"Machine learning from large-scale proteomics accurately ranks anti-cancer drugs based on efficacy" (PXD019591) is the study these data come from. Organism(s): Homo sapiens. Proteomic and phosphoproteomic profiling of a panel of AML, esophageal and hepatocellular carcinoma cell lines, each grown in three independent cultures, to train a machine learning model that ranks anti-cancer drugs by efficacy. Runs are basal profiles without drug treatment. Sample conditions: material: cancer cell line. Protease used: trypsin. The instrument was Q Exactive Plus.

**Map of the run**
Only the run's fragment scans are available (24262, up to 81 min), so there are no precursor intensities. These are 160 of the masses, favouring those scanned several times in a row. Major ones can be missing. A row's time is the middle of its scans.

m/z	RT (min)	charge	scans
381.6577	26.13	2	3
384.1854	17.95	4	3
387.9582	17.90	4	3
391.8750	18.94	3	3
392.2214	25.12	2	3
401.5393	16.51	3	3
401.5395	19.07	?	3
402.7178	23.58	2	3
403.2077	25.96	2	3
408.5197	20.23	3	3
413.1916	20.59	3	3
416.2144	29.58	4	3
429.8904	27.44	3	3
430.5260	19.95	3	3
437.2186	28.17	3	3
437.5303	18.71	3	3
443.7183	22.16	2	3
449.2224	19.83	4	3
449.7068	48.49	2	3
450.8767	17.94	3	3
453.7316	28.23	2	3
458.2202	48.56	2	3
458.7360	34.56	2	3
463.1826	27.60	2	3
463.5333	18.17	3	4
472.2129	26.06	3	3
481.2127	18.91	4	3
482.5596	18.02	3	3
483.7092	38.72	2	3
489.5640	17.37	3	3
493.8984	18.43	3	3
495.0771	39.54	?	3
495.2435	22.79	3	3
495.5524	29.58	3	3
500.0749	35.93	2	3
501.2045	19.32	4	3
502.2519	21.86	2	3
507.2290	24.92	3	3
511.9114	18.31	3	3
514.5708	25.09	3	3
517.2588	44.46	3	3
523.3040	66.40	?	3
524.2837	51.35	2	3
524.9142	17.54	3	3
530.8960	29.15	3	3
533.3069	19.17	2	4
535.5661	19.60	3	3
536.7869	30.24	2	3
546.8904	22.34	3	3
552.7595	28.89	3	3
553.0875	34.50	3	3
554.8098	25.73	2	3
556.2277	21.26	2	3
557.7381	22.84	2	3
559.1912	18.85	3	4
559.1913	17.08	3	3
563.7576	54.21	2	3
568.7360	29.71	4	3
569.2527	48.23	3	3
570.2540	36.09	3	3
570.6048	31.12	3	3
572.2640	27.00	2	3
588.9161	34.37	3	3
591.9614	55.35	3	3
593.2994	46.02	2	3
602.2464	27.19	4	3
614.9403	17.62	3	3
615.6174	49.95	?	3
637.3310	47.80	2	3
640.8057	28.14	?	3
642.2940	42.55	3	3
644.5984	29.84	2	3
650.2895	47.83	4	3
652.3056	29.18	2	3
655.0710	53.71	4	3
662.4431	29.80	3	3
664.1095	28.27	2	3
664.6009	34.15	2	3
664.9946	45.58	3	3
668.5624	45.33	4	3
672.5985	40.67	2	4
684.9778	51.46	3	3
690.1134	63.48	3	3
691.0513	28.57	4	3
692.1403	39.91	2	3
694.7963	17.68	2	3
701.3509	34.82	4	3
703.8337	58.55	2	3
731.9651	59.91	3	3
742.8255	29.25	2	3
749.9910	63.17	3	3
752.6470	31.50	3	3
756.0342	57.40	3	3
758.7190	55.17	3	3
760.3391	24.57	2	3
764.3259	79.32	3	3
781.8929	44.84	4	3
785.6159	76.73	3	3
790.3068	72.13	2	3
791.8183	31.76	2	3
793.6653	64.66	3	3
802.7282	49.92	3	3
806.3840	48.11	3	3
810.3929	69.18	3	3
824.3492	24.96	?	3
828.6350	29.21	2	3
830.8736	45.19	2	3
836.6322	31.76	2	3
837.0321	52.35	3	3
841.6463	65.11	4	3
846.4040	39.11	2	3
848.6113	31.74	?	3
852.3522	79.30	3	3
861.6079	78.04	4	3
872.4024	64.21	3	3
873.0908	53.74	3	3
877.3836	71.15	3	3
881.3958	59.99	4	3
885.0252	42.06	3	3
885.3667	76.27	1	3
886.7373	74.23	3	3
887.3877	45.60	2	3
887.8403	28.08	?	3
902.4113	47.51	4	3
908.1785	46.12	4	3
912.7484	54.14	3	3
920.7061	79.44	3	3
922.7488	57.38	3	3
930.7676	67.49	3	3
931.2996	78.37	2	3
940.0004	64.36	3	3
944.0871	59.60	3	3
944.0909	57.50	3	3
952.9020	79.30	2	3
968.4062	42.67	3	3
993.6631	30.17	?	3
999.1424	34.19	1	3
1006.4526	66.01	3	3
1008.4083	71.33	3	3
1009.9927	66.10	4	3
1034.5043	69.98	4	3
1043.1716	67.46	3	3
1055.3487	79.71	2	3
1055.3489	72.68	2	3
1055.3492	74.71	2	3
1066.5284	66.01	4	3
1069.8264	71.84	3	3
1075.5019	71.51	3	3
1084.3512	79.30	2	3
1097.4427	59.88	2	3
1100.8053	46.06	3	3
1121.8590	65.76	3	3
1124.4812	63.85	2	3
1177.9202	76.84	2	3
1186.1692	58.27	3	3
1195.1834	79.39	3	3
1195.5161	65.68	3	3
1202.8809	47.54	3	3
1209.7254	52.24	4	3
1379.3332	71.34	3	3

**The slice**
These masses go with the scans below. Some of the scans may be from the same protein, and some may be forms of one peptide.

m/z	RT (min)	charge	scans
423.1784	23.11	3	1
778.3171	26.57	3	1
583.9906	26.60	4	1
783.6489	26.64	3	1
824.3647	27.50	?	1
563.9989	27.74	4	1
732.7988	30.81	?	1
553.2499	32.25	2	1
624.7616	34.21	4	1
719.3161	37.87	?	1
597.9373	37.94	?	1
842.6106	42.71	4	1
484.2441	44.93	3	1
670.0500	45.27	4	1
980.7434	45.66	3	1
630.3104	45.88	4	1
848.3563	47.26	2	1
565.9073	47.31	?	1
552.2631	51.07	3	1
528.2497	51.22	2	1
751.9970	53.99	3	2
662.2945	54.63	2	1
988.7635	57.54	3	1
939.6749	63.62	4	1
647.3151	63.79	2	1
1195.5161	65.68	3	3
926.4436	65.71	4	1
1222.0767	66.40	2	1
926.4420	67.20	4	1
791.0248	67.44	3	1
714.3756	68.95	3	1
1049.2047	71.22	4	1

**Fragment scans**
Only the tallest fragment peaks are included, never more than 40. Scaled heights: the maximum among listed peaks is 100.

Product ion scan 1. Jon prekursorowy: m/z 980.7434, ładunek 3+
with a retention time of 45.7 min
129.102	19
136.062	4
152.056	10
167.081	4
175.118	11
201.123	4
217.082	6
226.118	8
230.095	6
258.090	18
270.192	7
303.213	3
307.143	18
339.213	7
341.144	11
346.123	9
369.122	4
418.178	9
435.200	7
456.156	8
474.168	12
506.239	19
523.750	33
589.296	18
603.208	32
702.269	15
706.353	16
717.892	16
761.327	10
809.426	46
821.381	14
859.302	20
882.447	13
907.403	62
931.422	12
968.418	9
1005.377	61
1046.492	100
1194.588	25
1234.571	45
Putative IDs: {"RIS[Phospho]SS[Phospho]SVQPC[Carbamidomethyl]SEEVSTPQDSLAQC[Carbamidomethyl]K": "20%", "RIS[Phospho]S[Phospho]SSVQPC[Carbamidomethyl]SEEVSTPQDSLAQC[Carbamidomethyl]K": "20%", "RIS[Phospho]SSS[Phospho]VQPC[Carbamidomethyl]SEEVSTPQDSLAQC[Carbamidomethyl]K": "15%", "RISS[Phospho]S[Phospho]SVQPC[Carbamidomethyl]SEEVSTPQDSLAQC[Carbamidomethyl]K": "10%"}
The peaks do not settle the modification site.
From: Probable helicase with zinc finger domain (HELZ, P42694), if the peptide is right
Labelled peaks (first sequence): y2 +C[Carbamidomethyl]K 307.143, y3 +Q 435.200, y4 +A 506.239, y6 +SL 706.353, y7 +D 821.381, y9 +PQ 1046.492, y9 2+ 523.750, y11 +ST 1234.571, y17 2+ 968.418, b2 +RI 270.192, b8 1005.377, y1-H2O 129.102, y3-NH3 418.178, y8-H2O 931.422, b3-H3PO4 339.213, b7-H2O 859.302, b8-H3PO4 907.403, int. SL 201.123, int. SE 217.082, int. QP 226.118, int. PC[Carbamidomethyl]-CO 230.095, int. PC[Carbamidomethyl] 258.090, int. PQD 341.144, int. SEE 346.123, int. PC[Carbamidomethyl]SE 474.168, int. PC[Carbamidomethyl]SEE 603.208

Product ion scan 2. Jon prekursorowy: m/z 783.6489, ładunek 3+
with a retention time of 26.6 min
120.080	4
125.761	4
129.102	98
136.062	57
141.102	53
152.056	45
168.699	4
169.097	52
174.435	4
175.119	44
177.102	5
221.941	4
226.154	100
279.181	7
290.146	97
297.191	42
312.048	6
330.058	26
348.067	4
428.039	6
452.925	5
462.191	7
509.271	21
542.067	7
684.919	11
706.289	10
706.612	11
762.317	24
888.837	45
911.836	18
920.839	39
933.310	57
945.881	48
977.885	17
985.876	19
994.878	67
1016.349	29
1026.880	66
Putative IDs: {"APKPDGPGGGPGGSHM[Oxidation]GGNY[Phospho]GDDR": "75%", "APKPDGPGGGPGGS[Phospho]HM[Oxidation]GGNYGDDR": "15%"}
The peaks do not settle the modification site.
From: RNA-binding protein FUS (FUS, P35637)
Labelled peaks (first sequence): y1 +R 175.119, y2 +D 290.146, y4 +GD 462.191, y8 933.310, y19 2+ 920.839, y21 2+ +PD 1026.880, y21 3+ 684.919, b2 +AP 169.097, b3 +K 297.191, b5 +PD 509.271, y9-CH4SO 1016.349, y19-CH4SO 2+ 888.837, y19-H2O 2+ 911.836, y21-CH4SO 2+ 994.878, b3-H2O 279.181, a2 141.102, precursor-CH4SO 3+ 762.317, int. PK 226.154

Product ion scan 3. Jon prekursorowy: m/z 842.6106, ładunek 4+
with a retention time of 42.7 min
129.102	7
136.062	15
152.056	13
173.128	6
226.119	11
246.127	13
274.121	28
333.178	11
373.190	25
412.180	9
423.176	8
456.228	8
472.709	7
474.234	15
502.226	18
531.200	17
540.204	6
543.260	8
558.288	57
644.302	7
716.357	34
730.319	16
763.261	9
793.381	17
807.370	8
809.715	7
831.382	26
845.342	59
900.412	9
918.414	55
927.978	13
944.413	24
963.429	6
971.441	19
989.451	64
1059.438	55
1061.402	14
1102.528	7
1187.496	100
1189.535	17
Putative IDs: {"REESPMDVDQPS[Phospho]PSAQDTQSIASDGTPQGEK": "60%", "REESPMDVDQPSPS[Phospho]AQDTQSIASDGTPQGEK": "10%", "REESPMDVDQPSPSAQDTQS[Phospho]IASDGTPQGEK": "10%", "REESPMDVDQPSPSAQDT[Phospho]QSIASDGTPQGEK": "5%"}
The peaks do not settle the modification site.
From: E3 ubiquitin-protein ligase HUWE1 (HUWE1, Q7Z6Z7)
Labelled peaks (first sequence): y3 +GEK 333.178, y5 +PQ 558.288, y7 +GT 716.357, y8 +D 831.382, y9 +S 918.414, y10 +A 989.451, y11 +I 1102.528, b4 502.226, b6 +PM 730.319, b7 +D 845.342, b7 2+ 423.176, b8 +V 944.413, b8 2+ 472.709, b9 +D 1059.438, b10 +Q 1187.496, y1-H2O 129.102, y9-H2O 900.412, y10-H2O 971.441, y11-NH3 2+ 543.260, int. QP 226.119, int. PQGE 412.180

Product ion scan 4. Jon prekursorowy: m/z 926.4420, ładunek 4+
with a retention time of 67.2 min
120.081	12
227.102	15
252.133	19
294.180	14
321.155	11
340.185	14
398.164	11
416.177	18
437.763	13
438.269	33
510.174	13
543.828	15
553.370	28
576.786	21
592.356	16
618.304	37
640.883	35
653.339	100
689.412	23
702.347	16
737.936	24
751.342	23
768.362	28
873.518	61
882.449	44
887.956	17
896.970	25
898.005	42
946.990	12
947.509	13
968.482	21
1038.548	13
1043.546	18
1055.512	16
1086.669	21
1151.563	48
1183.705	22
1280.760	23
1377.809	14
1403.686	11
Putative IDs: {"ESQLAHIKDEPPPLS[Phospho]PAPLTPAT[Phospho]PSSLDPFFSR": "80%"}
From: E3 ubiquitin-protein ligase HUWE1 (HUWE1, Q7Z6Z7), if the peptide is right
Labelled peaks: y5 653.339, y6 +D 768.362, y8 +SL 968.482, y9 +S 1055.512, y10 2+ +P 576.786, y13 2+ +PAT[Phospho] 751.342, b10 1151.563, y11-H3PO4 2+ 618.304, y13-H3PO4 1403.686, y13-H3PO4 2+ 702.347, b17-H3PO4 2+ 896.970, immonium F 120.081

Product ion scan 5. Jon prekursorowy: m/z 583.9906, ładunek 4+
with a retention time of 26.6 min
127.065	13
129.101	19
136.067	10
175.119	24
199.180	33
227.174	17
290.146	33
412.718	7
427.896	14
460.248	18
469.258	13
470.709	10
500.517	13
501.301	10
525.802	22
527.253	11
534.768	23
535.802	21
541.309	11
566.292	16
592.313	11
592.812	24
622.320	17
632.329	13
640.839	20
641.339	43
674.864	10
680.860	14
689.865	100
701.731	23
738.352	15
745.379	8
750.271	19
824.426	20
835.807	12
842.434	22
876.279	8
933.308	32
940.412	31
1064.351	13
Putative IDs: {"APKPDGPGGGPGGSHMGGNY[Phospho]GDDR": "90%"}
From: RNA-binding protein FUS (FUS, P35637)
Labelled peaks: y1 +R 175.119, y2 +D 290.146, y7 876.279, y8 +G 933.308, y9 +M 1064.351, y14 2+ 750.271, y14 3+ 500.517, y17 2+ +GGG 835.807, b6 566.292

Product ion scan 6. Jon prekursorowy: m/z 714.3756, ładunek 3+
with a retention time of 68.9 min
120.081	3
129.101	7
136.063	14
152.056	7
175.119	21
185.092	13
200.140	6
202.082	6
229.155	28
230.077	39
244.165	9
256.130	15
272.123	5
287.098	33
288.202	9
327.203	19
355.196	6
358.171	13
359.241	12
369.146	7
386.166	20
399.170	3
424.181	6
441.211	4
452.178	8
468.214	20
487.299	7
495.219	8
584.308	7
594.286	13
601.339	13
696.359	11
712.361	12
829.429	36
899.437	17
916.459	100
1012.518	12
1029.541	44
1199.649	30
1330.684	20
Putative IDs: {"NDGVVVQVMGLLSNNNQALR": "99%"}
From: Ras GTPase-activating protein-binding protein 1 (G3BP1, Q13283)
Labelled peaks: y1 +R 175.119, y2 +L 288.202, y3 +A 359.241, y4 +Q 487.299, y5 +N 601.339, y7 +NN 829.429, y8 +S 916.459, y9 +L 1029.541, y11 +GL 1199.649, y12 +M 1330.684, b2 +ND 230.077, b3 +G 287.098, b4 +V 386.166, b6 +VV 584.308, b7 +Q 712.361, y8-NH3 899.437, y9-NH3 1012.518, b5-NH3 468.214, a2 202.082, a4 358.171, int. DGV 272.123, int. VVQ 327.203

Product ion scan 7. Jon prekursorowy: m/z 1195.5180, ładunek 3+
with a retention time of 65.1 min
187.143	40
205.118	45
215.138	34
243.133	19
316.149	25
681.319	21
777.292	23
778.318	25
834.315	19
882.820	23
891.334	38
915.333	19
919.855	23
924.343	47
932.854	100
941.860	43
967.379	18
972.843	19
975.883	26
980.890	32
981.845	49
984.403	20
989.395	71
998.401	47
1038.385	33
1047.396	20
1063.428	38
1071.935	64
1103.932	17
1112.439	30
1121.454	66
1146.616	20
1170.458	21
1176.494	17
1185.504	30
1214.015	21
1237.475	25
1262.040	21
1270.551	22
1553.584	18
Putative IDs: {"DQGS[Phospho]RHDSEQDNSDNNTIFVQGLGENVTIESV": "65%", "DQGSRHDS[Phospho]EQDNSDNNTIFVQGLGENVTIESV": "15%", "DQGSRHDSEQDNS[Phospho]DNNTIFVQGLGENVTIESV": "5%"}
The peaks do not settle the modification site.
From: RNA-binding protein FUS (FUS, P35637)
Labelled peaks (first sequence): y2 +SV 205.118, b18 2+ 1047.396, b20 2+ +FV 1170.458, y3-H2O 316.149, b7-H3PO4 778.318, b11-H3PO4 1237.475, b14-H3PO4 1553.584, b14-H3PO4 2+ 777.292, b15-H3PO4 2+ 834.315, b16-H3PO4 2+ 891.334, b17-H3PO4 2+ 941.860, b17-H2O 2+ 981.845, b18-H3PO4 2+ 998.401, b18-H2O 2+ 1038.385, b19-H3PO4 2+ 1071.935, b20-H3PO4 2+ 1121.454, b21-H3PO4 2+ 1185.504, b22-H3PO4 2+ 1214.015, b23-H3PO4 2+ 1270.551, int. TI-CO 187.143, int. TI 215.138, int. IE 243.133

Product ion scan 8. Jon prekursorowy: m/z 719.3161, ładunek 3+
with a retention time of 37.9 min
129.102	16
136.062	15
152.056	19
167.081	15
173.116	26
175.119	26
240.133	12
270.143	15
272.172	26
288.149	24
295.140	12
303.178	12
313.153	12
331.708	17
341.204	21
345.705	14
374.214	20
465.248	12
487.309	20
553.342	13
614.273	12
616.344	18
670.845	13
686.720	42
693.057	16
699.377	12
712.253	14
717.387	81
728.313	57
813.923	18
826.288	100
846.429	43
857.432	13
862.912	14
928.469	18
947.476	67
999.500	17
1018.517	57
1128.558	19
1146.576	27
Putative IDs: {"RMS[Phospho]QENPSQATETELAQR": "99%"}
From: Lysosomal-trafficking regulator (LYST, Q99698)
Labelled peaks: y1 +R 175.119, y2 +Q 303.178, y3 +A 374.214, y5 +EL 616.344, y6 +T 717.387, y7 +E 846.429, y8 +T 947.476, y9 +A 1018.517, y10 +Q 1146.576, b2 +RM 288.149, b5 +S[Phospho]QE 712.253, b6 +N 826.288, y6-H2O 699.377, y10-H2O 1128.558, b5-H3PO4 614.273, b6-H3PO4 728.313, int. PSQ-H2O 295.140, int. PSQ 313.153

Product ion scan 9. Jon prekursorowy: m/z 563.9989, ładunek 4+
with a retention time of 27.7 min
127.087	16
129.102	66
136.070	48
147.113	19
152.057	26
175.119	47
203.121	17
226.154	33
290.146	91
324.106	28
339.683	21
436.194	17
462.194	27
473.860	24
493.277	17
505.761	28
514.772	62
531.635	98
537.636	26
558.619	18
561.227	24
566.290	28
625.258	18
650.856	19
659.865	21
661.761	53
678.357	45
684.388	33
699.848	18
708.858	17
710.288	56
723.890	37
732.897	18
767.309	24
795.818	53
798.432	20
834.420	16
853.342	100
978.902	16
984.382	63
Against scan 5, the neutral mass is about 79.97 Da lighter. The peaks in common include scan 5's b6, y1 and y2. Moved by the same mass, divided by the ion's charge: scan 5's y8 to 853.342, y9 to 984.382, y14 2+ to 710.288, y14 3+ to 473.860, y17 2+ to 795.818.
Putative IDs: {"APKPDGPGGGPGGSHMGGNYGDDR": "99%"}
From: RNA-binding protein FUS (FUS, P35637)
Labelled peaks: y1 +R 175.119, y2 +D 290.146, y4 +GD 462.194, y5 +Y 625.258, y8 +GGN 853.342, y9 +M 984.382, y10 2+ +H 561.227, y13 2+ +GGS 661.761, y14 2+ +P 710.288, y14 3+ 473.860, y16 2+ +GG 767.309, y17 2+ +G 795.818, y21 2+ 978.902, b6 566.290, int. PK 226.154, int. PGGSH 436.194

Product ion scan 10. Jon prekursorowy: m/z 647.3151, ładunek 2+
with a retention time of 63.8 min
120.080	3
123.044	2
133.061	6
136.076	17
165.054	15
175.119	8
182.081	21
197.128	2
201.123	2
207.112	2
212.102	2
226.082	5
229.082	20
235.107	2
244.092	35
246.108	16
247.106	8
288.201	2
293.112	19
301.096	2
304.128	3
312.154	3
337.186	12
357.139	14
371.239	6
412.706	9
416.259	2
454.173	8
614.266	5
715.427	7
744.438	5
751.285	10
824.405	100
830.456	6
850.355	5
Putative IDs: {"[Acetyl]-ADQIPLY[Phospho]PVR": "99%"}
From: Probable phospholipid-transporting ATPase IIB (ATP9B, O43861)
Labelled peaks: y1 +R 175.119, y3 +PV 371.239, y4 +Y[Phospho] 614.266, y6 +PL 824.405, y6 2+ 412.706, b2 +[Acetyl]-AD 229.082, b3 +Q 357.139, int. PV 197.128, int. DQ 244.092, int. PLY[Phospho] 454.173, immonium Y 136.076

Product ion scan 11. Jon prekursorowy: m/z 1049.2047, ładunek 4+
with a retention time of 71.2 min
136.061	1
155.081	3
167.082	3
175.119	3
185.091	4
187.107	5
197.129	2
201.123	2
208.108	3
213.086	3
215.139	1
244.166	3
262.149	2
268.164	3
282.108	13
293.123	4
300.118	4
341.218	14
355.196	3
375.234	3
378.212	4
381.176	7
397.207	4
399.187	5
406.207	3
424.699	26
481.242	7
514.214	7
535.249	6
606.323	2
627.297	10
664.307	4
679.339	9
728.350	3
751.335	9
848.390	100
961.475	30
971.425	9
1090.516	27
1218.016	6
Putative IDs: {"DPSVDITQDLVDESEEERFDDM[Oxidation]SS[Phospho]PGLELPSC[Carbamidomethyl]ELSR isolated at M+1": "70%", "DPSVDITQDLVDESEEERFDDM[Oxidation]S[Phospho]SPGLELPSC[Carbamidomethyl]ELSR isolated at M+1": "10%", "DPSVDITQDLVDES[Phospho]EEERFDDM[Oxidation]SSPGLELPSC[Carbamidomethyl]ELSR isolated at M+1": "5%"}
The peaks do not settle the modification site.
From: Serine/threonine-protein phosphatase 4 regulatory subunit 3A (PPP4R3A, Q6IN85)
Labelled peaks (first sequence): y1 +R 175.119, y2 +S 262.149, y3 +L 375.234, y5 +C[Carbamidomethyl]E 664.307, y6 +S 751.335, y7 +P 848.390, y7 2+ 424.699, y8 +L 961.475, y8 2+ 481.242, y9 +E 1090.516, y12 2+ +PGL 679.339, b2 +DP 213.086, b3 +S 300.118, b4 +V 399.187, b5 +D 514.214, b6 +I 627.297, b7 +T 728.350, b9 +QD 971.425, b21 2+ 1218.016, b3-H2O 282.108, b4-H2O 381.176, a2 185.091, int. PG 155.081, int. SV 187.107, int. IT-H2O 197.129, int. LS 201.123, int. IT 215.139, int. PGL 268.164, int. PGLE 397.207

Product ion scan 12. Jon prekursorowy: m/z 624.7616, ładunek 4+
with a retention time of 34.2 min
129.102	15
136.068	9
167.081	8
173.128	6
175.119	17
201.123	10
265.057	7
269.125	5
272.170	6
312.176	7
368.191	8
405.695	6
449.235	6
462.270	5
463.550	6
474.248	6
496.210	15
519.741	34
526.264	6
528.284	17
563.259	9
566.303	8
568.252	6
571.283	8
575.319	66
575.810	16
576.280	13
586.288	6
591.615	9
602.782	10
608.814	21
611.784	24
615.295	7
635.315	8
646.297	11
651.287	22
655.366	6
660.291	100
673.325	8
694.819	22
Putative IDs: {"AQS[Phospho]VSLEGSAPS[Phospho]PSPMHSHHHR": "65%", "AQSVSLEGS[Phospho]APS[Phospho]PSPMHSHHHR": "15%", "AQSVS[Phospho]LEGSAPS[Phospho]PSPMHSHHHR": "15%"}
The peaks do not settle the modification site.
From: RAS guanyl-releasing protein 2 (RASGRP2, Q7LDG7)
Labelled peaks (first sequence): y1 +R 175.119, y2 +H 312.176, y3 +H 449.235, y4 +H 586.288, y5 +S 673.325, y6 2+ +H 405.695, y8 2+ +PM 519.741, y9 2+ +S 563.259, y10 2+ +P 611.784, y12 3+ +PS[Phospho] 496.210, y10-H2O 2+ 602.782, y11-H3PO4 2+ 646.297, y12-H3PO4 2+ 694.819, b3-H3PO4 269.125, b4-H3PO4 368.191

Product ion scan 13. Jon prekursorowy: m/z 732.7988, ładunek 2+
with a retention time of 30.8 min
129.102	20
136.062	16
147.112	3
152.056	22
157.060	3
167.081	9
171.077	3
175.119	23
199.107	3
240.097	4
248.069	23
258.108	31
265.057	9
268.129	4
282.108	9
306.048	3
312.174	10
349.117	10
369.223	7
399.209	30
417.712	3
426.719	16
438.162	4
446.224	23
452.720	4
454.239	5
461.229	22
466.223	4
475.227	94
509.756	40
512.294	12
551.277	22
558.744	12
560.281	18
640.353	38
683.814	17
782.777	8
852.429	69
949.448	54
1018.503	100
Putative IDs: {"SC[Carbamidomethyl]TPS[Phospho]PDQISHR": "99%"}
From: Zinc finger CCCH-type antiviral protein 1 (ZC3HAV1, Q7Z2W4)
Labelled peaks: y1 +R 175.119, y2 +H 312.174, y3 +S 399.209, y4 +I 512.294, y5 +Q 640.353, y7 +PD 852.429, y7 2+ 426.719, y9 2+ +PS[Phospho] 558.744, b2 +SC[Carbamidomethyl] 248.069, b3 +T 349.117, y7-H2O 2+ 417.712, y8-H3PO4 2+ 461.229, y9-H3PO4 1018.503, y9-H3PO4 2+ 509.756, y10-H3PO4 2+ 560.281, precursor-H3PO4 2+ 683.814, int. TP 199.107, int. PS[Phospho] 265.057

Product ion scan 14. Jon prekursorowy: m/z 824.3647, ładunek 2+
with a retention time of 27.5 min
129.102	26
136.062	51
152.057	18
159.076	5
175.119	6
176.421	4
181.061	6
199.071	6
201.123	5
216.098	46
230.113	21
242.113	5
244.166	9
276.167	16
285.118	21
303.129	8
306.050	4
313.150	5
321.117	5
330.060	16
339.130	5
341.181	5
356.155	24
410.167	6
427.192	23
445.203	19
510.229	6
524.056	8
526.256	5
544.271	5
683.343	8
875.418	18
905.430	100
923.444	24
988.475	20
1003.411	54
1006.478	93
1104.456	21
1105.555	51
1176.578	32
Putative IDs: {"SQSAAVTPSSTTSS[Phospho]TR": "30%", "SQSAAVTPSS[Phospho]TTSSTR": "15%", "SQSAAVTPSSTTS[Phospho]STR": "15%", "SQSAAVTPSST[Phospho]TSSTR": "10%"}
The peaks do not settle the modification site.
From: Proteasomal ubiquitin receptor ADRM1 (ADRM1, Q16186), if the peptide is right
Labelled peaks (first sequence): y1 +R 175.119, y2 +T 276.167, y9 1003.411, y10 +T 1104.456, b2 +SQ 216.098, b3 +S 303.129, b5 +AA 445.203, b6 +V 544.271, y9-H3PO4 905.430, y10-H3PO4 1006.478, y11-H3PO4 1105.555, y12-H3PO4 1176.578, b2-NH3 199.071, b3-H2O 285.118, b4-H2O 356.155, b5-H2O 427.192, b6-H2O 526.256, int. SA 159.076, int. VT 201.123, int. SAA 230.113

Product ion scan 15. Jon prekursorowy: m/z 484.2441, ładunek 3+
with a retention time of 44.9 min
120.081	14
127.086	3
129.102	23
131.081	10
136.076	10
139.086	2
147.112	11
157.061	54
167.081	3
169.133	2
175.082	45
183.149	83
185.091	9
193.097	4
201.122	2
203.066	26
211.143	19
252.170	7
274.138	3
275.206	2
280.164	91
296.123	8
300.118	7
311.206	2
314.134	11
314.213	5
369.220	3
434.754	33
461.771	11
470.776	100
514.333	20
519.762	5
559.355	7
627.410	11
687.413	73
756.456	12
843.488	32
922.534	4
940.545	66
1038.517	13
Putative IDs: {"SDPIPSELGS[Phospho]LKK": "99%"}
From: Lysosomal-trafficking regulator (LYST, Q99698)
Labelled peaks: y1 +K 147.112, y2 +K 275.206, y9 1038.517, y9 2+ 519.762, b2 +SD 203.066, b3 +P 300.118, y1-H2O 129.102, y5-H3PO4 514.333, y6-H3PO4 627.410, y6-H3PO4 2+ 314.213, y7-H3PO4 756.456, y8-H3PO4 843.488, y9-H3PO4 940.545, y9-H3PO4 2+ 470.776, int. PSE-H2O 296.123, int. PSE 314.134

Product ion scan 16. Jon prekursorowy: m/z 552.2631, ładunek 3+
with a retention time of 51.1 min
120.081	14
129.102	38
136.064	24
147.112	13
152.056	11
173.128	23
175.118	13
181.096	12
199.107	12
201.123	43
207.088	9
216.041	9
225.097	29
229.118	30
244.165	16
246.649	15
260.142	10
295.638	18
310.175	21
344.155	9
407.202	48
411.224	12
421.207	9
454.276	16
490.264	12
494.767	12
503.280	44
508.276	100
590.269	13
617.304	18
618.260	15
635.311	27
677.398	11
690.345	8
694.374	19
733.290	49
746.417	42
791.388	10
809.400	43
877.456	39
Putative IDs: {"HSS[Phospho]LIDIDSVPTYK": "90%", "HS[Phospho]SLIDIDSVPTYK": "5%"}
The peaks do not settle the modification site.
From: RAS guanyl-releasing protein 2 (RASGRP2, Q7LDG7)
Labelled peaks (first sequence): y1 +K 147.112, y2 +Y 310.175, y3 +T 411.224, y4 +P 508.276, y6 +SV 694.374, y7 +D 809.400, b2 +HS 225.097, b5 +S[Phospho]LI 618.260, b6 +D 733.290, y1-H2O 129.102, y4-H2O 490.264, y7-H2O 791.388, b2-H2O 207.088, b4-H3PO4 407.202, b6-H3PO4 635.311, a5 590.269, int. PT-H2O 181.096, int. PT 199.107, int. ID-CO 201.123, int. ID 229.118

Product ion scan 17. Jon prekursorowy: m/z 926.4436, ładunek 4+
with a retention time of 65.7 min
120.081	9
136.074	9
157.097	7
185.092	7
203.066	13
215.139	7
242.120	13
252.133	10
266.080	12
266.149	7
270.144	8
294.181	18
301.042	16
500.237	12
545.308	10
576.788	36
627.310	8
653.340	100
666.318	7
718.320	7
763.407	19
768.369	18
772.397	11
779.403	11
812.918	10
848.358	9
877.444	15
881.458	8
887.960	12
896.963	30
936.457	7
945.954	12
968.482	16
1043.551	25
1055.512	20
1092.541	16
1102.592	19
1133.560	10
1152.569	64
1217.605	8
Putative IDs: {"ESQLAHIKDEPPPLS[Phospho]PAPLT[Phospho]PATPSSLDPFFSR": "85%"}
From: E3 ubiquitin-protein ligase HUWE1 (HUWE1, Q7Z6Z7)
Labelled peaks: y5 653.340, y6 +D 768.369, y7 +L 881.458, y8 +S 968.482, y9 +S 1055.512, y10 +P 1152.569, y10 2+ 576.788, y11 2+ +T 627.310, b6 666.318, b7 +I 779.403, b17 2+ 945.954, b10-H2O 1133.560, b15-H3PO4 2+ 812.918, b17-H3PO4 2+ 896.963, b20-H3PO4 2+ 1092.541, int. PS-CO 157.097, int. PS 185.092, int. PAT-H2O 252.133, int. PAP 266.149, int. PAT 270.144, int. PSSLD 500.237, immonium F 120.081

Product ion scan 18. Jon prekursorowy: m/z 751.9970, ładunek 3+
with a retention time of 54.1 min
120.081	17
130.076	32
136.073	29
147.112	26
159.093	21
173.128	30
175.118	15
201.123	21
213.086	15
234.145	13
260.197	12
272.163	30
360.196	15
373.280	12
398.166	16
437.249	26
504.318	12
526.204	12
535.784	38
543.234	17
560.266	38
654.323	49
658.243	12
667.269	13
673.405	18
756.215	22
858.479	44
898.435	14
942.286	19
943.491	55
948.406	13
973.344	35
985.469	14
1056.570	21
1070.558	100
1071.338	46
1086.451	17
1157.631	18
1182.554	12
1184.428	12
Putative IDs: {"RDSS[Phospho]DDWEIPDGQITVGQR": "55%", "RDS[Phospho]SDDWEIPDGQITVGQR": "45%"}
The peaks do not settle the modification site.
From: Serine/threonine-protein kinase B-raf (BRAF, P15056)
Labelled peaks (first sequence): y1 +R 175.118, y3 +GQ 360.196, y6 +ITV 673.405, y8 +GQ 858.479, y10 +PD 1070.558, y10 2+ 535.784, y16 2+ 948.406, b6 756.215, b7 +W 942.286, b8 +E 1071.338, b9 +I 1184.428, b6-H3PO4 658.243, b9-H3PO4 1086.451, int. PDGQ 398.166, immonium W 159.093

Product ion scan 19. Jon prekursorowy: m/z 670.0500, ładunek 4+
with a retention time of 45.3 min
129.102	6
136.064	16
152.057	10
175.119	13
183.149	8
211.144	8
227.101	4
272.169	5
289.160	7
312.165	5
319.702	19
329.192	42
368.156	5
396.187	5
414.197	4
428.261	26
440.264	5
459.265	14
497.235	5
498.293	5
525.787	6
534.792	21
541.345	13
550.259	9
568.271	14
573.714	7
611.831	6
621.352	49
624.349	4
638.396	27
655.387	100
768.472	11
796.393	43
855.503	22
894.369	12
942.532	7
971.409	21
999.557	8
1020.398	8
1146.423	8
Putative IDs: {"LRVEGS[Phospho]GDPEEGKMDDEDPLVPGR": "90%"}
From: Non-receptor tyrosine-protein kinase TYK2 (TYK2, P29597)
Labelled peaks: y1 +R 175.119, y3 +PG 329.192, y4 +V 428.261, y5 +L 541.345, y6 +P 638.396, y6 2+ 319.702, b8 894.369, b18 2+ 1020.398, y3-NH3 312.165, b6-H3PO4 624.349, b8-H3PO4 796.393, b18-H3PO4 2+ 971.409

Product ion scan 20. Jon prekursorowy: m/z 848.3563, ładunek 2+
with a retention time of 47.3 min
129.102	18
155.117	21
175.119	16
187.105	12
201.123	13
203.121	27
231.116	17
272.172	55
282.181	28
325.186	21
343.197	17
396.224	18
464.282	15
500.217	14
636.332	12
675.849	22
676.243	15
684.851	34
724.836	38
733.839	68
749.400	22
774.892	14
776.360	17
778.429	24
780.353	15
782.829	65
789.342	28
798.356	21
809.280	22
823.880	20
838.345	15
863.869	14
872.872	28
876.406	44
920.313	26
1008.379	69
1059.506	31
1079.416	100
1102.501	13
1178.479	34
Putative IDs: {"VMEGTVAAQDEFY[Phospho]R": "90%"}
From: Tyrosine-protein kinase CSK (CSK, P41240)
Labelled peaks: y1 +R 175.119, y5 809.280, y7 +AQ 1008.379, y8 +A 1079.416, y9 +V 1178.479, b2 +VM 231.116, y4-H2O 676.243, y6-NH3 920.313, b5-H2O 500.217, a2 203.121, int. TVAA 343.197

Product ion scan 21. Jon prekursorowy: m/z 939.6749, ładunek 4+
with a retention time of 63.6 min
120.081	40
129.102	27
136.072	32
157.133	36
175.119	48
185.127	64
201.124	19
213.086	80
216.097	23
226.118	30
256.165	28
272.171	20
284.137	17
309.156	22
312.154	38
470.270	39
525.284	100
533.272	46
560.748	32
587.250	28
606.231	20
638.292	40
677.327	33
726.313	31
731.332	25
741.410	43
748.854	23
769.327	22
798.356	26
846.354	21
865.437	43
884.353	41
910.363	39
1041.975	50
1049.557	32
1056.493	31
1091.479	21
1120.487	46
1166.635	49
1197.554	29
Putative IDs: {"LAALKDEPQTVPDVPSFGES[Phospho]PPLS[Phospho]PIDM[Oxidation]DTQER": "65%", "LAALKDEPQTVPDVPS[Phospho]FGESPPLS[Phospho]PIDM[Oxidation]DTQER": "15%"}
The peaks do not settle the modification site.
From: Transcription factor JunD (JUND, P17535), if the peptide is right
Labelled peaks (first sequence): y1 +R 175.119, y4 +TQE 533.272, y7 +DM[Oxidation]D 910.363, y9 +PI 1120.487, y9 2+ 560.748, b2 +LA 185.127, b3 +A 256.165, b7 741.410, b11 1166.635, y6-CH4SO 731.332, y7-CH4SO 846.354, y9-CH4SO 1056.493, y13-H3PO4 2+ 748.854, b10-H2O 1049.557, b10-H2O 2+ 525.284, a2 157.133, int. TV 201.124, int. PD 213.086, int. PQ 226.118, int. VPD 312.154, immonium F 120.081

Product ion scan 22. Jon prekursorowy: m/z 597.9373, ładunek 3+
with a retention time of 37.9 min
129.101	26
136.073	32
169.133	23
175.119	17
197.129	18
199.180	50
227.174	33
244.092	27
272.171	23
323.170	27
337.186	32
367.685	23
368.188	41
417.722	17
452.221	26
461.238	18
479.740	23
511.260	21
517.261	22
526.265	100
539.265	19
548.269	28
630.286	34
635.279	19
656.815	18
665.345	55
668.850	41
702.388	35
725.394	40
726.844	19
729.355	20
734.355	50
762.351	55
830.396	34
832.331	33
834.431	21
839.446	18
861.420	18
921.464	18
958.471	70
Putative IDs: {"QLS[Phospho]ADSAEAHSLNVNR": "85%", "QLSADS[Phospho]AEAHSLNVNR": "5%"}
The peaks do not settle the modification site.
From: Serine/threonine-protein kinase SIK3 (SIK3, Q9Y2K2)
Labelled peaks (first sequence): y1 +R 175.119, y6 702.388, y7 +H 839.446, y12 2+ 656.815, y9-H2O 2+ 511.260, y14-H3PO4 2+ 726.844

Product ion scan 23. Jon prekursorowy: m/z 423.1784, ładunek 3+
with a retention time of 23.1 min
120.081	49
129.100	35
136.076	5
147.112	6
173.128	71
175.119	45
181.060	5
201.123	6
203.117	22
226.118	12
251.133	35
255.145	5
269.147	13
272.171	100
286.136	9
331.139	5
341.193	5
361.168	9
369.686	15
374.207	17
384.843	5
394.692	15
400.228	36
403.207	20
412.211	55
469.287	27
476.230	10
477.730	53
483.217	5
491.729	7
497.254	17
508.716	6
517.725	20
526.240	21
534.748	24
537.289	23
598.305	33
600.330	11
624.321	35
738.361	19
Putative IDs: {"TNS[Phospho]FNSHQPR": "99%"}
From: Serine/threonine-protein kinase LATS2 (LATS2, Q9NRM7)
Labelled peaks: y1 +R 175.119, y2 +P 272.171, y3 +Q 400.228, y4 +H 537.289, y4 2+ 269.147, y5 +S 624.321, y6 +N 738.361, y6 2+ 369.686, y2-NH3 255.145, y6-NH3 2+ 361.168, y8-H3PO4 2+ 477.730, y9-H3PO4 2+ 534.748, int. QP 226.118, immonium F 120.081

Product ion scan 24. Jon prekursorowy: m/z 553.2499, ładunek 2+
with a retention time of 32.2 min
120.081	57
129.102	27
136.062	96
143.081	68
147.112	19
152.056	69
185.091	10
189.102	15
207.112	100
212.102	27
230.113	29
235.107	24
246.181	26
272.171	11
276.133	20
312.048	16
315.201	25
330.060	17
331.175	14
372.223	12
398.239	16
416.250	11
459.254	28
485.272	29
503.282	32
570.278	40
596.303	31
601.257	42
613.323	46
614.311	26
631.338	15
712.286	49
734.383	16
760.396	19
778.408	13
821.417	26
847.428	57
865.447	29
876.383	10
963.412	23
Putative IDs: {"AASFQSTS[Phospho]VK": "98%"}
From: LIM domain and actin-binding protein 1 (LIMA1, Q9UHB6)
Labelled peaks: y1 +K 147.112, y2 +V 246.181, y5 +STS[Phospho] 601.257, y7 +FQ 876.383, y8 +S 963.412, b2 +AA 143.081, b3 +S 230.113, y1-H2O 129.102, y3-H3PO4 315.201, y4-H3PO4 416.250, y5-H3PO4 503.282, y6-H3PO4 631.338, y6-NH3 712.286, y7-H3PO4 778.408, b3-H2O 212.102, immonium F 120.081

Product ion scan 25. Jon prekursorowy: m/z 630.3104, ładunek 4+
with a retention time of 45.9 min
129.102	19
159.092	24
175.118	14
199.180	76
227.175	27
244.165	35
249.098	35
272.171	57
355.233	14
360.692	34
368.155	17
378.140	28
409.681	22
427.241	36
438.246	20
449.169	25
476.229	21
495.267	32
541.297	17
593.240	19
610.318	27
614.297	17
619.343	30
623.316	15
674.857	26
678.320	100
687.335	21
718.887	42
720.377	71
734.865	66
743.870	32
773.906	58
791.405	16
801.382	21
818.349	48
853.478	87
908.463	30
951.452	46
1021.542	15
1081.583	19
Putative IDs: {"QHEAPSNRPLNELLTPQGPS[Phospho]PR": "90%"}
From: Serine/threonine-protein kinase A-Raf (ARAF, P10398)
Labelled peaks: y1 +R 175.118, y2 +P 272.171, y5 +GPS[Phospho] 593.240, y7 +PQ 818.349, y7 2+ 409.681, b12 2+ 687.335, b13 2+ +L 743.870, y4-H3PO4 438.246, y5-H3PO4 495.267, y6-H3PO4 623.316, y7-H3PO4 720.377, y7-H3PO4 2+ 360.692, b2-NH3 249.098, b3-NH3 378.140, b11-NH3 2+ 614.297, b12-H2O 2+ 678.320, b13-H2O 2+ 734.865, b14-H2O 2+ 791.405, int. LL-CO 199.180, int. LL 227.175

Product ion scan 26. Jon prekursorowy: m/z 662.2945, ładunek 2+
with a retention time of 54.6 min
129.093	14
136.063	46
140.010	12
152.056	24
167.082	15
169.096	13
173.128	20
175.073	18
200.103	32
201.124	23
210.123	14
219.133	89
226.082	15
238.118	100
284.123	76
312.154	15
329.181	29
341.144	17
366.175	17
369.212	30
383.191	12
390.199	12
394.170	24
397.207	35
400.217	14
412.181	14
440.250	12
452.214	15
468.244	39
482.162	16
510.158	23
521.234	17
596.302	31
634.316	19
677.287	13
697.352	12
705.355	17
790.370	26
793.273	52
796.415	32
Putative IDs: {"SSS[Phospho]PAPADIAQTV": "80%"}
From: Ras GTPase-activating protein-binding protein 1 (G3BP1, Q13283), if the peptide is right
Labelled peaks: y2 +TV 219.133, b2 +SS 175.073, b5 +S[Phospho]PA 510.158, b8 +PAD 793.273, y2-H2O 201.124, y3-H2O 329.181, y4-H2O 400.217, y8-H2O 796.415, b4-H3PO4 341.144, b5-H3PO4 412.181, a5 482.162, int. PAD 284.123, int. PADI 397.207, int. PAPAD 452.214, int. PADIA 468.244, int. PADIAQ 596.302

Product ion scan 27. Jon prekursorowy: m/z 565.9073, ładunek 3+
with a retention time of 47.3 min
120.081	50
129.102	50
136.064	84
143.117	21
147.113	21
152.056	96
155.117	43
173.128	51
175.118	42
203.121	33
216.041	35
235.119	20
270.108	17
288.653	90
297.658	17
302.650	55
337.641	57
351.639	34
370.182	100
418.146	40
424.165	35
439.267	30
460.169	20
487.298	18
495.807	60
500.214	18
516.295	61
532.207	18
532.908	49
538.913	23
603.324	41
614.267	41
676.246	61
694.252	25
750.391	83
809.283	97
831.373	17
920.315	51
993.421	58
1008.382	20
Same neutral mass as scan 20, in a different charge state and at about the same time. The peaks in common include that scan's y1, y5 and y7.
Putative IDs: {"VMEGTVAAQDEFY[Phospho]R": "90%"}
From: Tyrosine-protein kinase CSK (CSK, P41240)
Labelled peaks: y1 +R 175.118, y2 +Y[Phospho] 418.146, y4 +EF 694.252, y5 +D 809.283, y7 +AQ 1008.382, y4-H2O 676.246, y6-NH3 920.315, y6-H2O 2+ 460.169, b5-H2O 500.214, a2 203.121, immonium F 120.081, immonium Y(ph) 216.041

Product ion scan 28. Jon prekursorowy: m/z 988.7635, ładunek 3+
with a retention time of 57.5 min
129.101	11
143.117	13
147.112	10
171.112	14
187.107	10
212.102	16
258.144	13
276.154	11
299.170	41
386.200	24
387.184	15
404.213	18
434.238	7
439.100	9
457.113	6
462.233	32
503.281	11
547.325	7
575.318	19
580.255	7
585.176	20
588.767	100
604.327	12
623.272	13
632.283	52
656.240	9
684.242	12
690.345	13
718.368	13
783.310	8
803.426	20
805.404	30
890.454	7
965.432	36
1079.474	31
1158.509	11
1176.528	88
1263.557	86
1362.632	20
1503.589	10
Putative IDs: {"GIQYIDLSSDS[Phospho]EDVVSPNC[Carbamidomethyl]SNTVQEK": "55%", "GIQYIDLSS[Phospho]DSEDVVSPNC[Carbamidomethyl]SNTVQEK": "35%", "GIQYIDLS[Phospho]SDSEDVVSPNC[Carbamidomethyl]SNTVQEK": "5%"}
The peaks do not settle the modification site.
From: SWI/SNF-related matrix-associated actin-dependent regulator of chromatin subfamily A containing DEAD/H box 1 (SMARCAD1, Q9H4L7)
Labelled peaks (first sequence): y1 +K 147.112, y2 +E 276.154, y3 +Q 404.213, y4 +V 503.281, y5 +T 604.327, y6 +N 718.368, y7 +S 805.404, y8 +C[Carbamidomethyl] 965.432, y9 +N 1079.474, y10 +P 1176.528, y10 2+ 588.767, y11 +S 1263.557, y11 2+ 632.283, y12 +V 1362.632, b2 +GI 171.112, b3 +Q 299.170, b4 +Y 462.233, b5 +I 575.318, b6 +D 690.345, b7 +L 803.426, b8 +S 890.454, b13 1503.589, y1-H2O 129.101, y2-H2O 258.144, y3-H2O 386.200, y3-NH3 387.184, y10-H2O 1158.509, y10-NH3 2+ 580.255, y11-H2O 2+ 623.272, a2 143.117, a4 434.238, a5 547.325, int. VS 187.107, int. PN 212.102

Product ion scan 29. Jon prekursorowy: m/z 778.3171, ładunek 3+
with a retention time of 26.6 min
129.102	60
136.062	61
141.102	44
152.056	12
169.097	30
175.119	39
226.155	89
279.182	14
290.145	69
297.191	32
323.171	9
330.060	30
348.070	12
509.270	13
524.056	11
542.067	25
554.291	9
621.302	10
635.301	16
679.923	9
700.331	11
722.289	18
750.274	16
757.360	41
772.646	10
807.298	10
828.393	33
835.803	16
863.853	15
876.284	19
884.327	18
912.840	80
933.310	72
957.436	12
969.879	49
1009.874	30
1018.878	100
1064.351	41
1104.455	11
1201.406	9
Same neutral mass as scan 5, in a different charge state and at about the same time. Recurring here: scan 5's y1, y2, y7, y8, y9, y14 2+ and y17 2+.
Putative IDs: {"APKPDGPGGGPGGSHMGGNY[Phospho]GDDR": "99%"}
From: RNA-binding protein FUS (FUS, P35637)
Labelled peaks: y1 +R 175.119, y2 +D 290.145, y7 876.284, y8 +G 933.310, y9 +M 1064.351, y10 +H 1201.406, y14 2+ 750.274, y16 2+ +GG 807.298, y17 2+ +G 835.803, y18 2+ +P 884.327, y19 2+ +G 912.840, y21 2+ +PD 1018.878, y22 3+ +K 722.289, b2 +AP 169.097, b3 +K 297.191, b5 +PD 509.270, b15 2+ 635.301, y21-H2O 2+ 1009.874, b3-H2O 279.182, b7-H2O 2+ 323.171, a2 141.102, precursor-NH3 3+ 772.646, int. PK 226.155

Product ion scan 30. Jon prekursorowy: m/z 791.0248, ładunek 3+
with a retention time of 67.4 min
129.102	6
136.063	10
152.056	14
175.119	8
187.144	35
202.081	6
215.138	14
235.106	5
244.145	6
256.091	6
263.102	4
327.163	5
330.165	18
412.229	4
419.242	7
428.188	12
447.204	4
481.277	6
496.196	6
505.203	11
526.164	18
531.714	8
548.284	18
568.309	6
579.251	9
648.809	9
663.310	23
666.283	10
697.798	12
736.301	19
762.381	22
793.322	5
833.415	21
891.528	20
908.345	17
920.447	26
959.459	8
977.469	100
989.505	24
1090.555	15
Putative IDs: {"RS[Phospho]SDPLGDTASNLGSAVDELMR": "50%", "RSS[Phospho]DPLGDTASNLGSAVDELMR": "50%"}
The peaks do not settle the modification site.
From: E3 ubiquitin-protein ligase HUWE1 (HUWE1, Q7Z6Z7)
Labelled peaks (first sequence): y1 +R 175.119, y3 +LM 419.242, y4 +E 548.284, y5 +D 663.310, y6 +V 762.381, y7 +A 833.415, y8 +S 920.447, y9 +G 977.469, y10 +L 1090.555, b4 526.164, b6 +PL 736.301, b7 +G 793.322, b8 +D 908.345, b9 2+ +T 505.203, b13 2+ 697.798, y9-H2O 959.459, b4-H3PO4 428.188, b9-H2O 2+ 496.196, b10-H2O 2+ 531.714, b13-H3PO4 2+ 648.809, int. SN 202.081

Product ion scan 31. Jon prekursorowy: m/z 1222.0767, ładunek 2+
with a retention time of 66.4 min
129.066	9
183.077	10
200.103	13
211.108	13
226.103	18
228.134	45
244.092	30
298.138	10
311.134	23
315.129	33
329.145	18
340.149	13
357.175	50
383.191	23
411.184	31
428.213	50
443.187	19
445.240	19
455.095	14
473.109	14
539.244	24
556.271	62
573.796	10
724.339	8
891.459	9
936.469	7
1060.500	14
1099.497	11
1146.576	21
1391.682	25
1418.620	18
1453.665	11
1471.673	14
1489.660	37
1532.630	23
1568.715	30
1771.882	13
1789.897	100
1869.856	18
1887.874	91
Putative IDs: {"LNEAQPSTIATSMRDS[Phospho]LIDSLT": "45%", "LNEAQPSTIATSMRDSLIDS[Phospho]LT": "35%", "LNEAQPSTIATS[Phospho]MRDSLIDSLT": "5%"}
The peaks do not settle the modification site.
From: Eukaryotic translation initiation factor 6 (EIF6, P56537)
Labelled peaks (first sequence): y9 1099.497, y12 +TSM 1418.620, y13 +A 1489.660, y17 1887.874, b2 +LN 228.134, b3 +E 357.175, b4 +A 428.213, b5 +Q 556.271, y13-H3PO4 1391.682, y17-H3PO4 1789.897, y17-H2O 1869.856, b2-NH3 211.108, b3-NH3 340.149, b4-NH3 411.184, b5-NH3 539.244, b9-H2O 936.469, int. AQ 200.103, int. NE 244.092, int. EAQ-H2O 311.134, int. NEA 315.129, int. EAQ 329.145, int. NEAQ 443.187

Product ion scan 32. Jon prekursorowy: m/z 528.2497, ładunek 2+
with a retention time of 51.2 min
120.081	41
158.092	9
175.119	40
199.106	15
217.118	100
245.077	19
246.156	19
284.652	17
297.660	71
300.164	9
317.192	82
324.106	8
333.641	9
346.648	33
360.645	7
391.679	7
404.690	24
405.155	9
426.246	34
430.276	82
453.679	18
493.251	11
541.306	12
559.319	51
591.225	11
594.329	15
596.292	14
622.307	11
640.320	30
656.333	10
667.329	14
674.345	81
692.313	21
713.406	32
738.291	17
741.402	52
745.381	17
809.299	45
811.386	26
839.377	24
Putative IDs: {"S[Phospho]RSLPAFPT": "80%", "SRS[Phospho]LPAFPT": "20%"}
The peaks do not settle the modification site.
From: Lysosomal-trafficking regulator (LYST, Q99698)
Labelled peaks (first sequence): y2 +PT 217.118, b2 +S[Phospho]R 324.106, b6 692.313, b7 +F 839.377, y2-H2O 199.106, b4-H3PO4 426.246, b6-H3PO4 594.329, b7-H3PO4 741.402, a7 811.386, immonium F 120.081

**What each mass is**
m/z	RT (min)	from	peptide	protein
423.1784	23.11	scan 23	TNS[Phospho]FNSHQPR	LATS2
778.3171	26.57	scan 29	APKPDGPGGGPGGSHMGGNY[Phospho]GDDR	FUS
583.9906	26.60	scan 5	APKPDGPGGGPGGSHMGGNY[Phospho]GDDR	FUS
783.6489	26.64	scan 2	APKPDGPGGGPGGSHM[Oxidation]GGNY[Phospho]GDDR (site uncertain)	FUS
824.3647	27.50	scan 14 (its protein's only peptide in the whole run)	SQSAAVTPSSTTSS[Phospho]TR (only a guess)	ADRM1, if the peptide is right (rests on one peptide)
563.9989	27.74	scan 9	APKPDGPGGGPGGSHMGGNYGDDR	FUS
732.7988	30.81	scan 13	SC[Carbamidomethyl]TPS[Phospho]PDQISHR	ZC3HAV1
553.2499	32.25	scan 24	AASFQSTS[Phospho]VK	LIMA1
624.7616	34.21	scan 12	AQS[Phospho]VSLEGSAPS[Phospho]PSPMHSHHHR (site uncertain)	RASGRP2
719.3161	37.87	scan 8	RMS[Phospho]QENPSQATETELAQR	LYST
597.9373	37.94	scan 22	QLS[Phospho]ADSAEAHSLNVNR (site uncertain)	SIK3
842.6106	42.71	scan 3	REESPMDVDQPS[Phospho]PSAQDTQSIASDGTPQGEK (site uncertain)	HUWE1
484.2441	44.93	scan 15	SDPIPSELGS[Phospho]LKK	LYST
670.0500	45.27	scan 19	LRVEGS[Phospho]GDPEEGKMDDEDPLVPGR	TYK2
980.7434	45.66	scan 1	RIS[Phospho]SS[Phospho]SVQPC[Carbamidomethyl]SEEVSTPQDSLAQC[Carbamidomethyl]K (only a guess)	HELZ, if the peptide is right
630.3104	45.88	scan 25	QHEAPSNRPLNELLTPQGPS[Phospho]PR	ARAF
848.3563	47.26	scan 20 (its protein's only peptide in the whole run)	VMEGTVAAQDEFY[Phospho]R	CSK (rests on one peptide)
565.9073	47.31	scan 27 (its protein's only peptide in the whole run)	VMEGTVAAQDEFY[Phospho]R	CSK (rests on one peptide)
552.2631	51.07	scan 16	HSS[Phospho]LIDIDSVPTYK (site uncertain)	RASGRP2
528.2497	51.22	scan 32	S[Phospho]RSLPAFPT (site uncertain)	LYST
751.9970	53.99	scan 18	RDSS[Phospho]DDWEIPDGQITVGQR (site uncertain)	BRAF
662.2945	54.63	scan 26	SSS[Phospho]PAPADIAQTV (uncertain)	G3BP1, if the peptide is right
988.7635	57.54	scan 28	GIQYIDLSSDS[Phospho]EDVVSPNC[Carbamidomethyl]SNTVQEK (site uncertain)	SMARCAD1
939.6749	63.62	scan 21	LAALKDEPQTVPDVPSFGES[Phospho]PPLS[Phospho]PIDM[Oxidation]DTQER (uncertain)	JUND, if the peptide is right
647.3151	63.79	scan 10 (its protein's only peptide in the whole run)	[Acetyl]-ADQIPLY[Phospho]PVR	ATP9B (rests on one peptide)
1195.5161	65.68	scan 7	DQGS[Phospho]RHDSEQDNSDNNTIFVQGLGENVTIESV (site uncertain)	FUS
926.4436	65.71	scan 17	ESQLAHIKDEPPPLS[Phospho]PAPLT[Phospho]PATPSSLDPFFSR	HUWE1
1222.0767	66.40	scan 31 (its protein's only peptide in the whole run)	LNEAQPSTIATSMRDS[Phospho]LIDSLT (site uncertain)	EIF6 (rests on one peptide)
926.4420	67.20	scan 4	ESQLAHIKDEPPPLS[Phospho]PAPLTPAT[Phospho]PSSLDPFFSR (uncertain)	HUWE1, if the peptide is right
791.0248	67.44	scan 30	RS[Phospho]SDPLGDTASNLGSAVDELMR (site uncertain)	HUWE1
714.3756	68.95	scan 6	NDGVVVQVMGLLSNNNQALR	G3BP1
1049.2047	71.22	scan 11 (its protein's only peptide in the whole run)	DPSVDITQDLVDESEEERFDDM[Oxidation]SS[Phospho]PGLELPSC[Carbamidomethyl]ELSR isolated at M+1 (site uncertain)	PPP4R3A (rests on one peptide)

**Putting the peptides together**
- Scans 2, 5, 7, 9 and 29: 2 peptides of RNA-binding protein FUS (FUS, P35637). These scans cover residues 270-301 and 449-472 of its 526 residues.
- Scans 3, 17 and 30: 3 peptides of E3 ubiquitin-protein ligase HUWE1 (HUWE1, Q7Z6Z7). These scans cover residues 647-668, 3805-3835 and 3905-3937 of its 4374 residues. Scan 4 may belong here too.
- Scans 8, 15 and 32: 3 peptides of Lysosomal-trafficking regulator (LYST, Q99698). These scans cover residues 1045-1057, 2103-2111 and 2625-2642 of its 3801 residues.
- Scans 12 and 16: 2 peptides of RAS guanyl-releasing protein 2 (RASGRP2, Q7LDG7). These scans cover residues 115-128 and 552-573 of its 609 residues.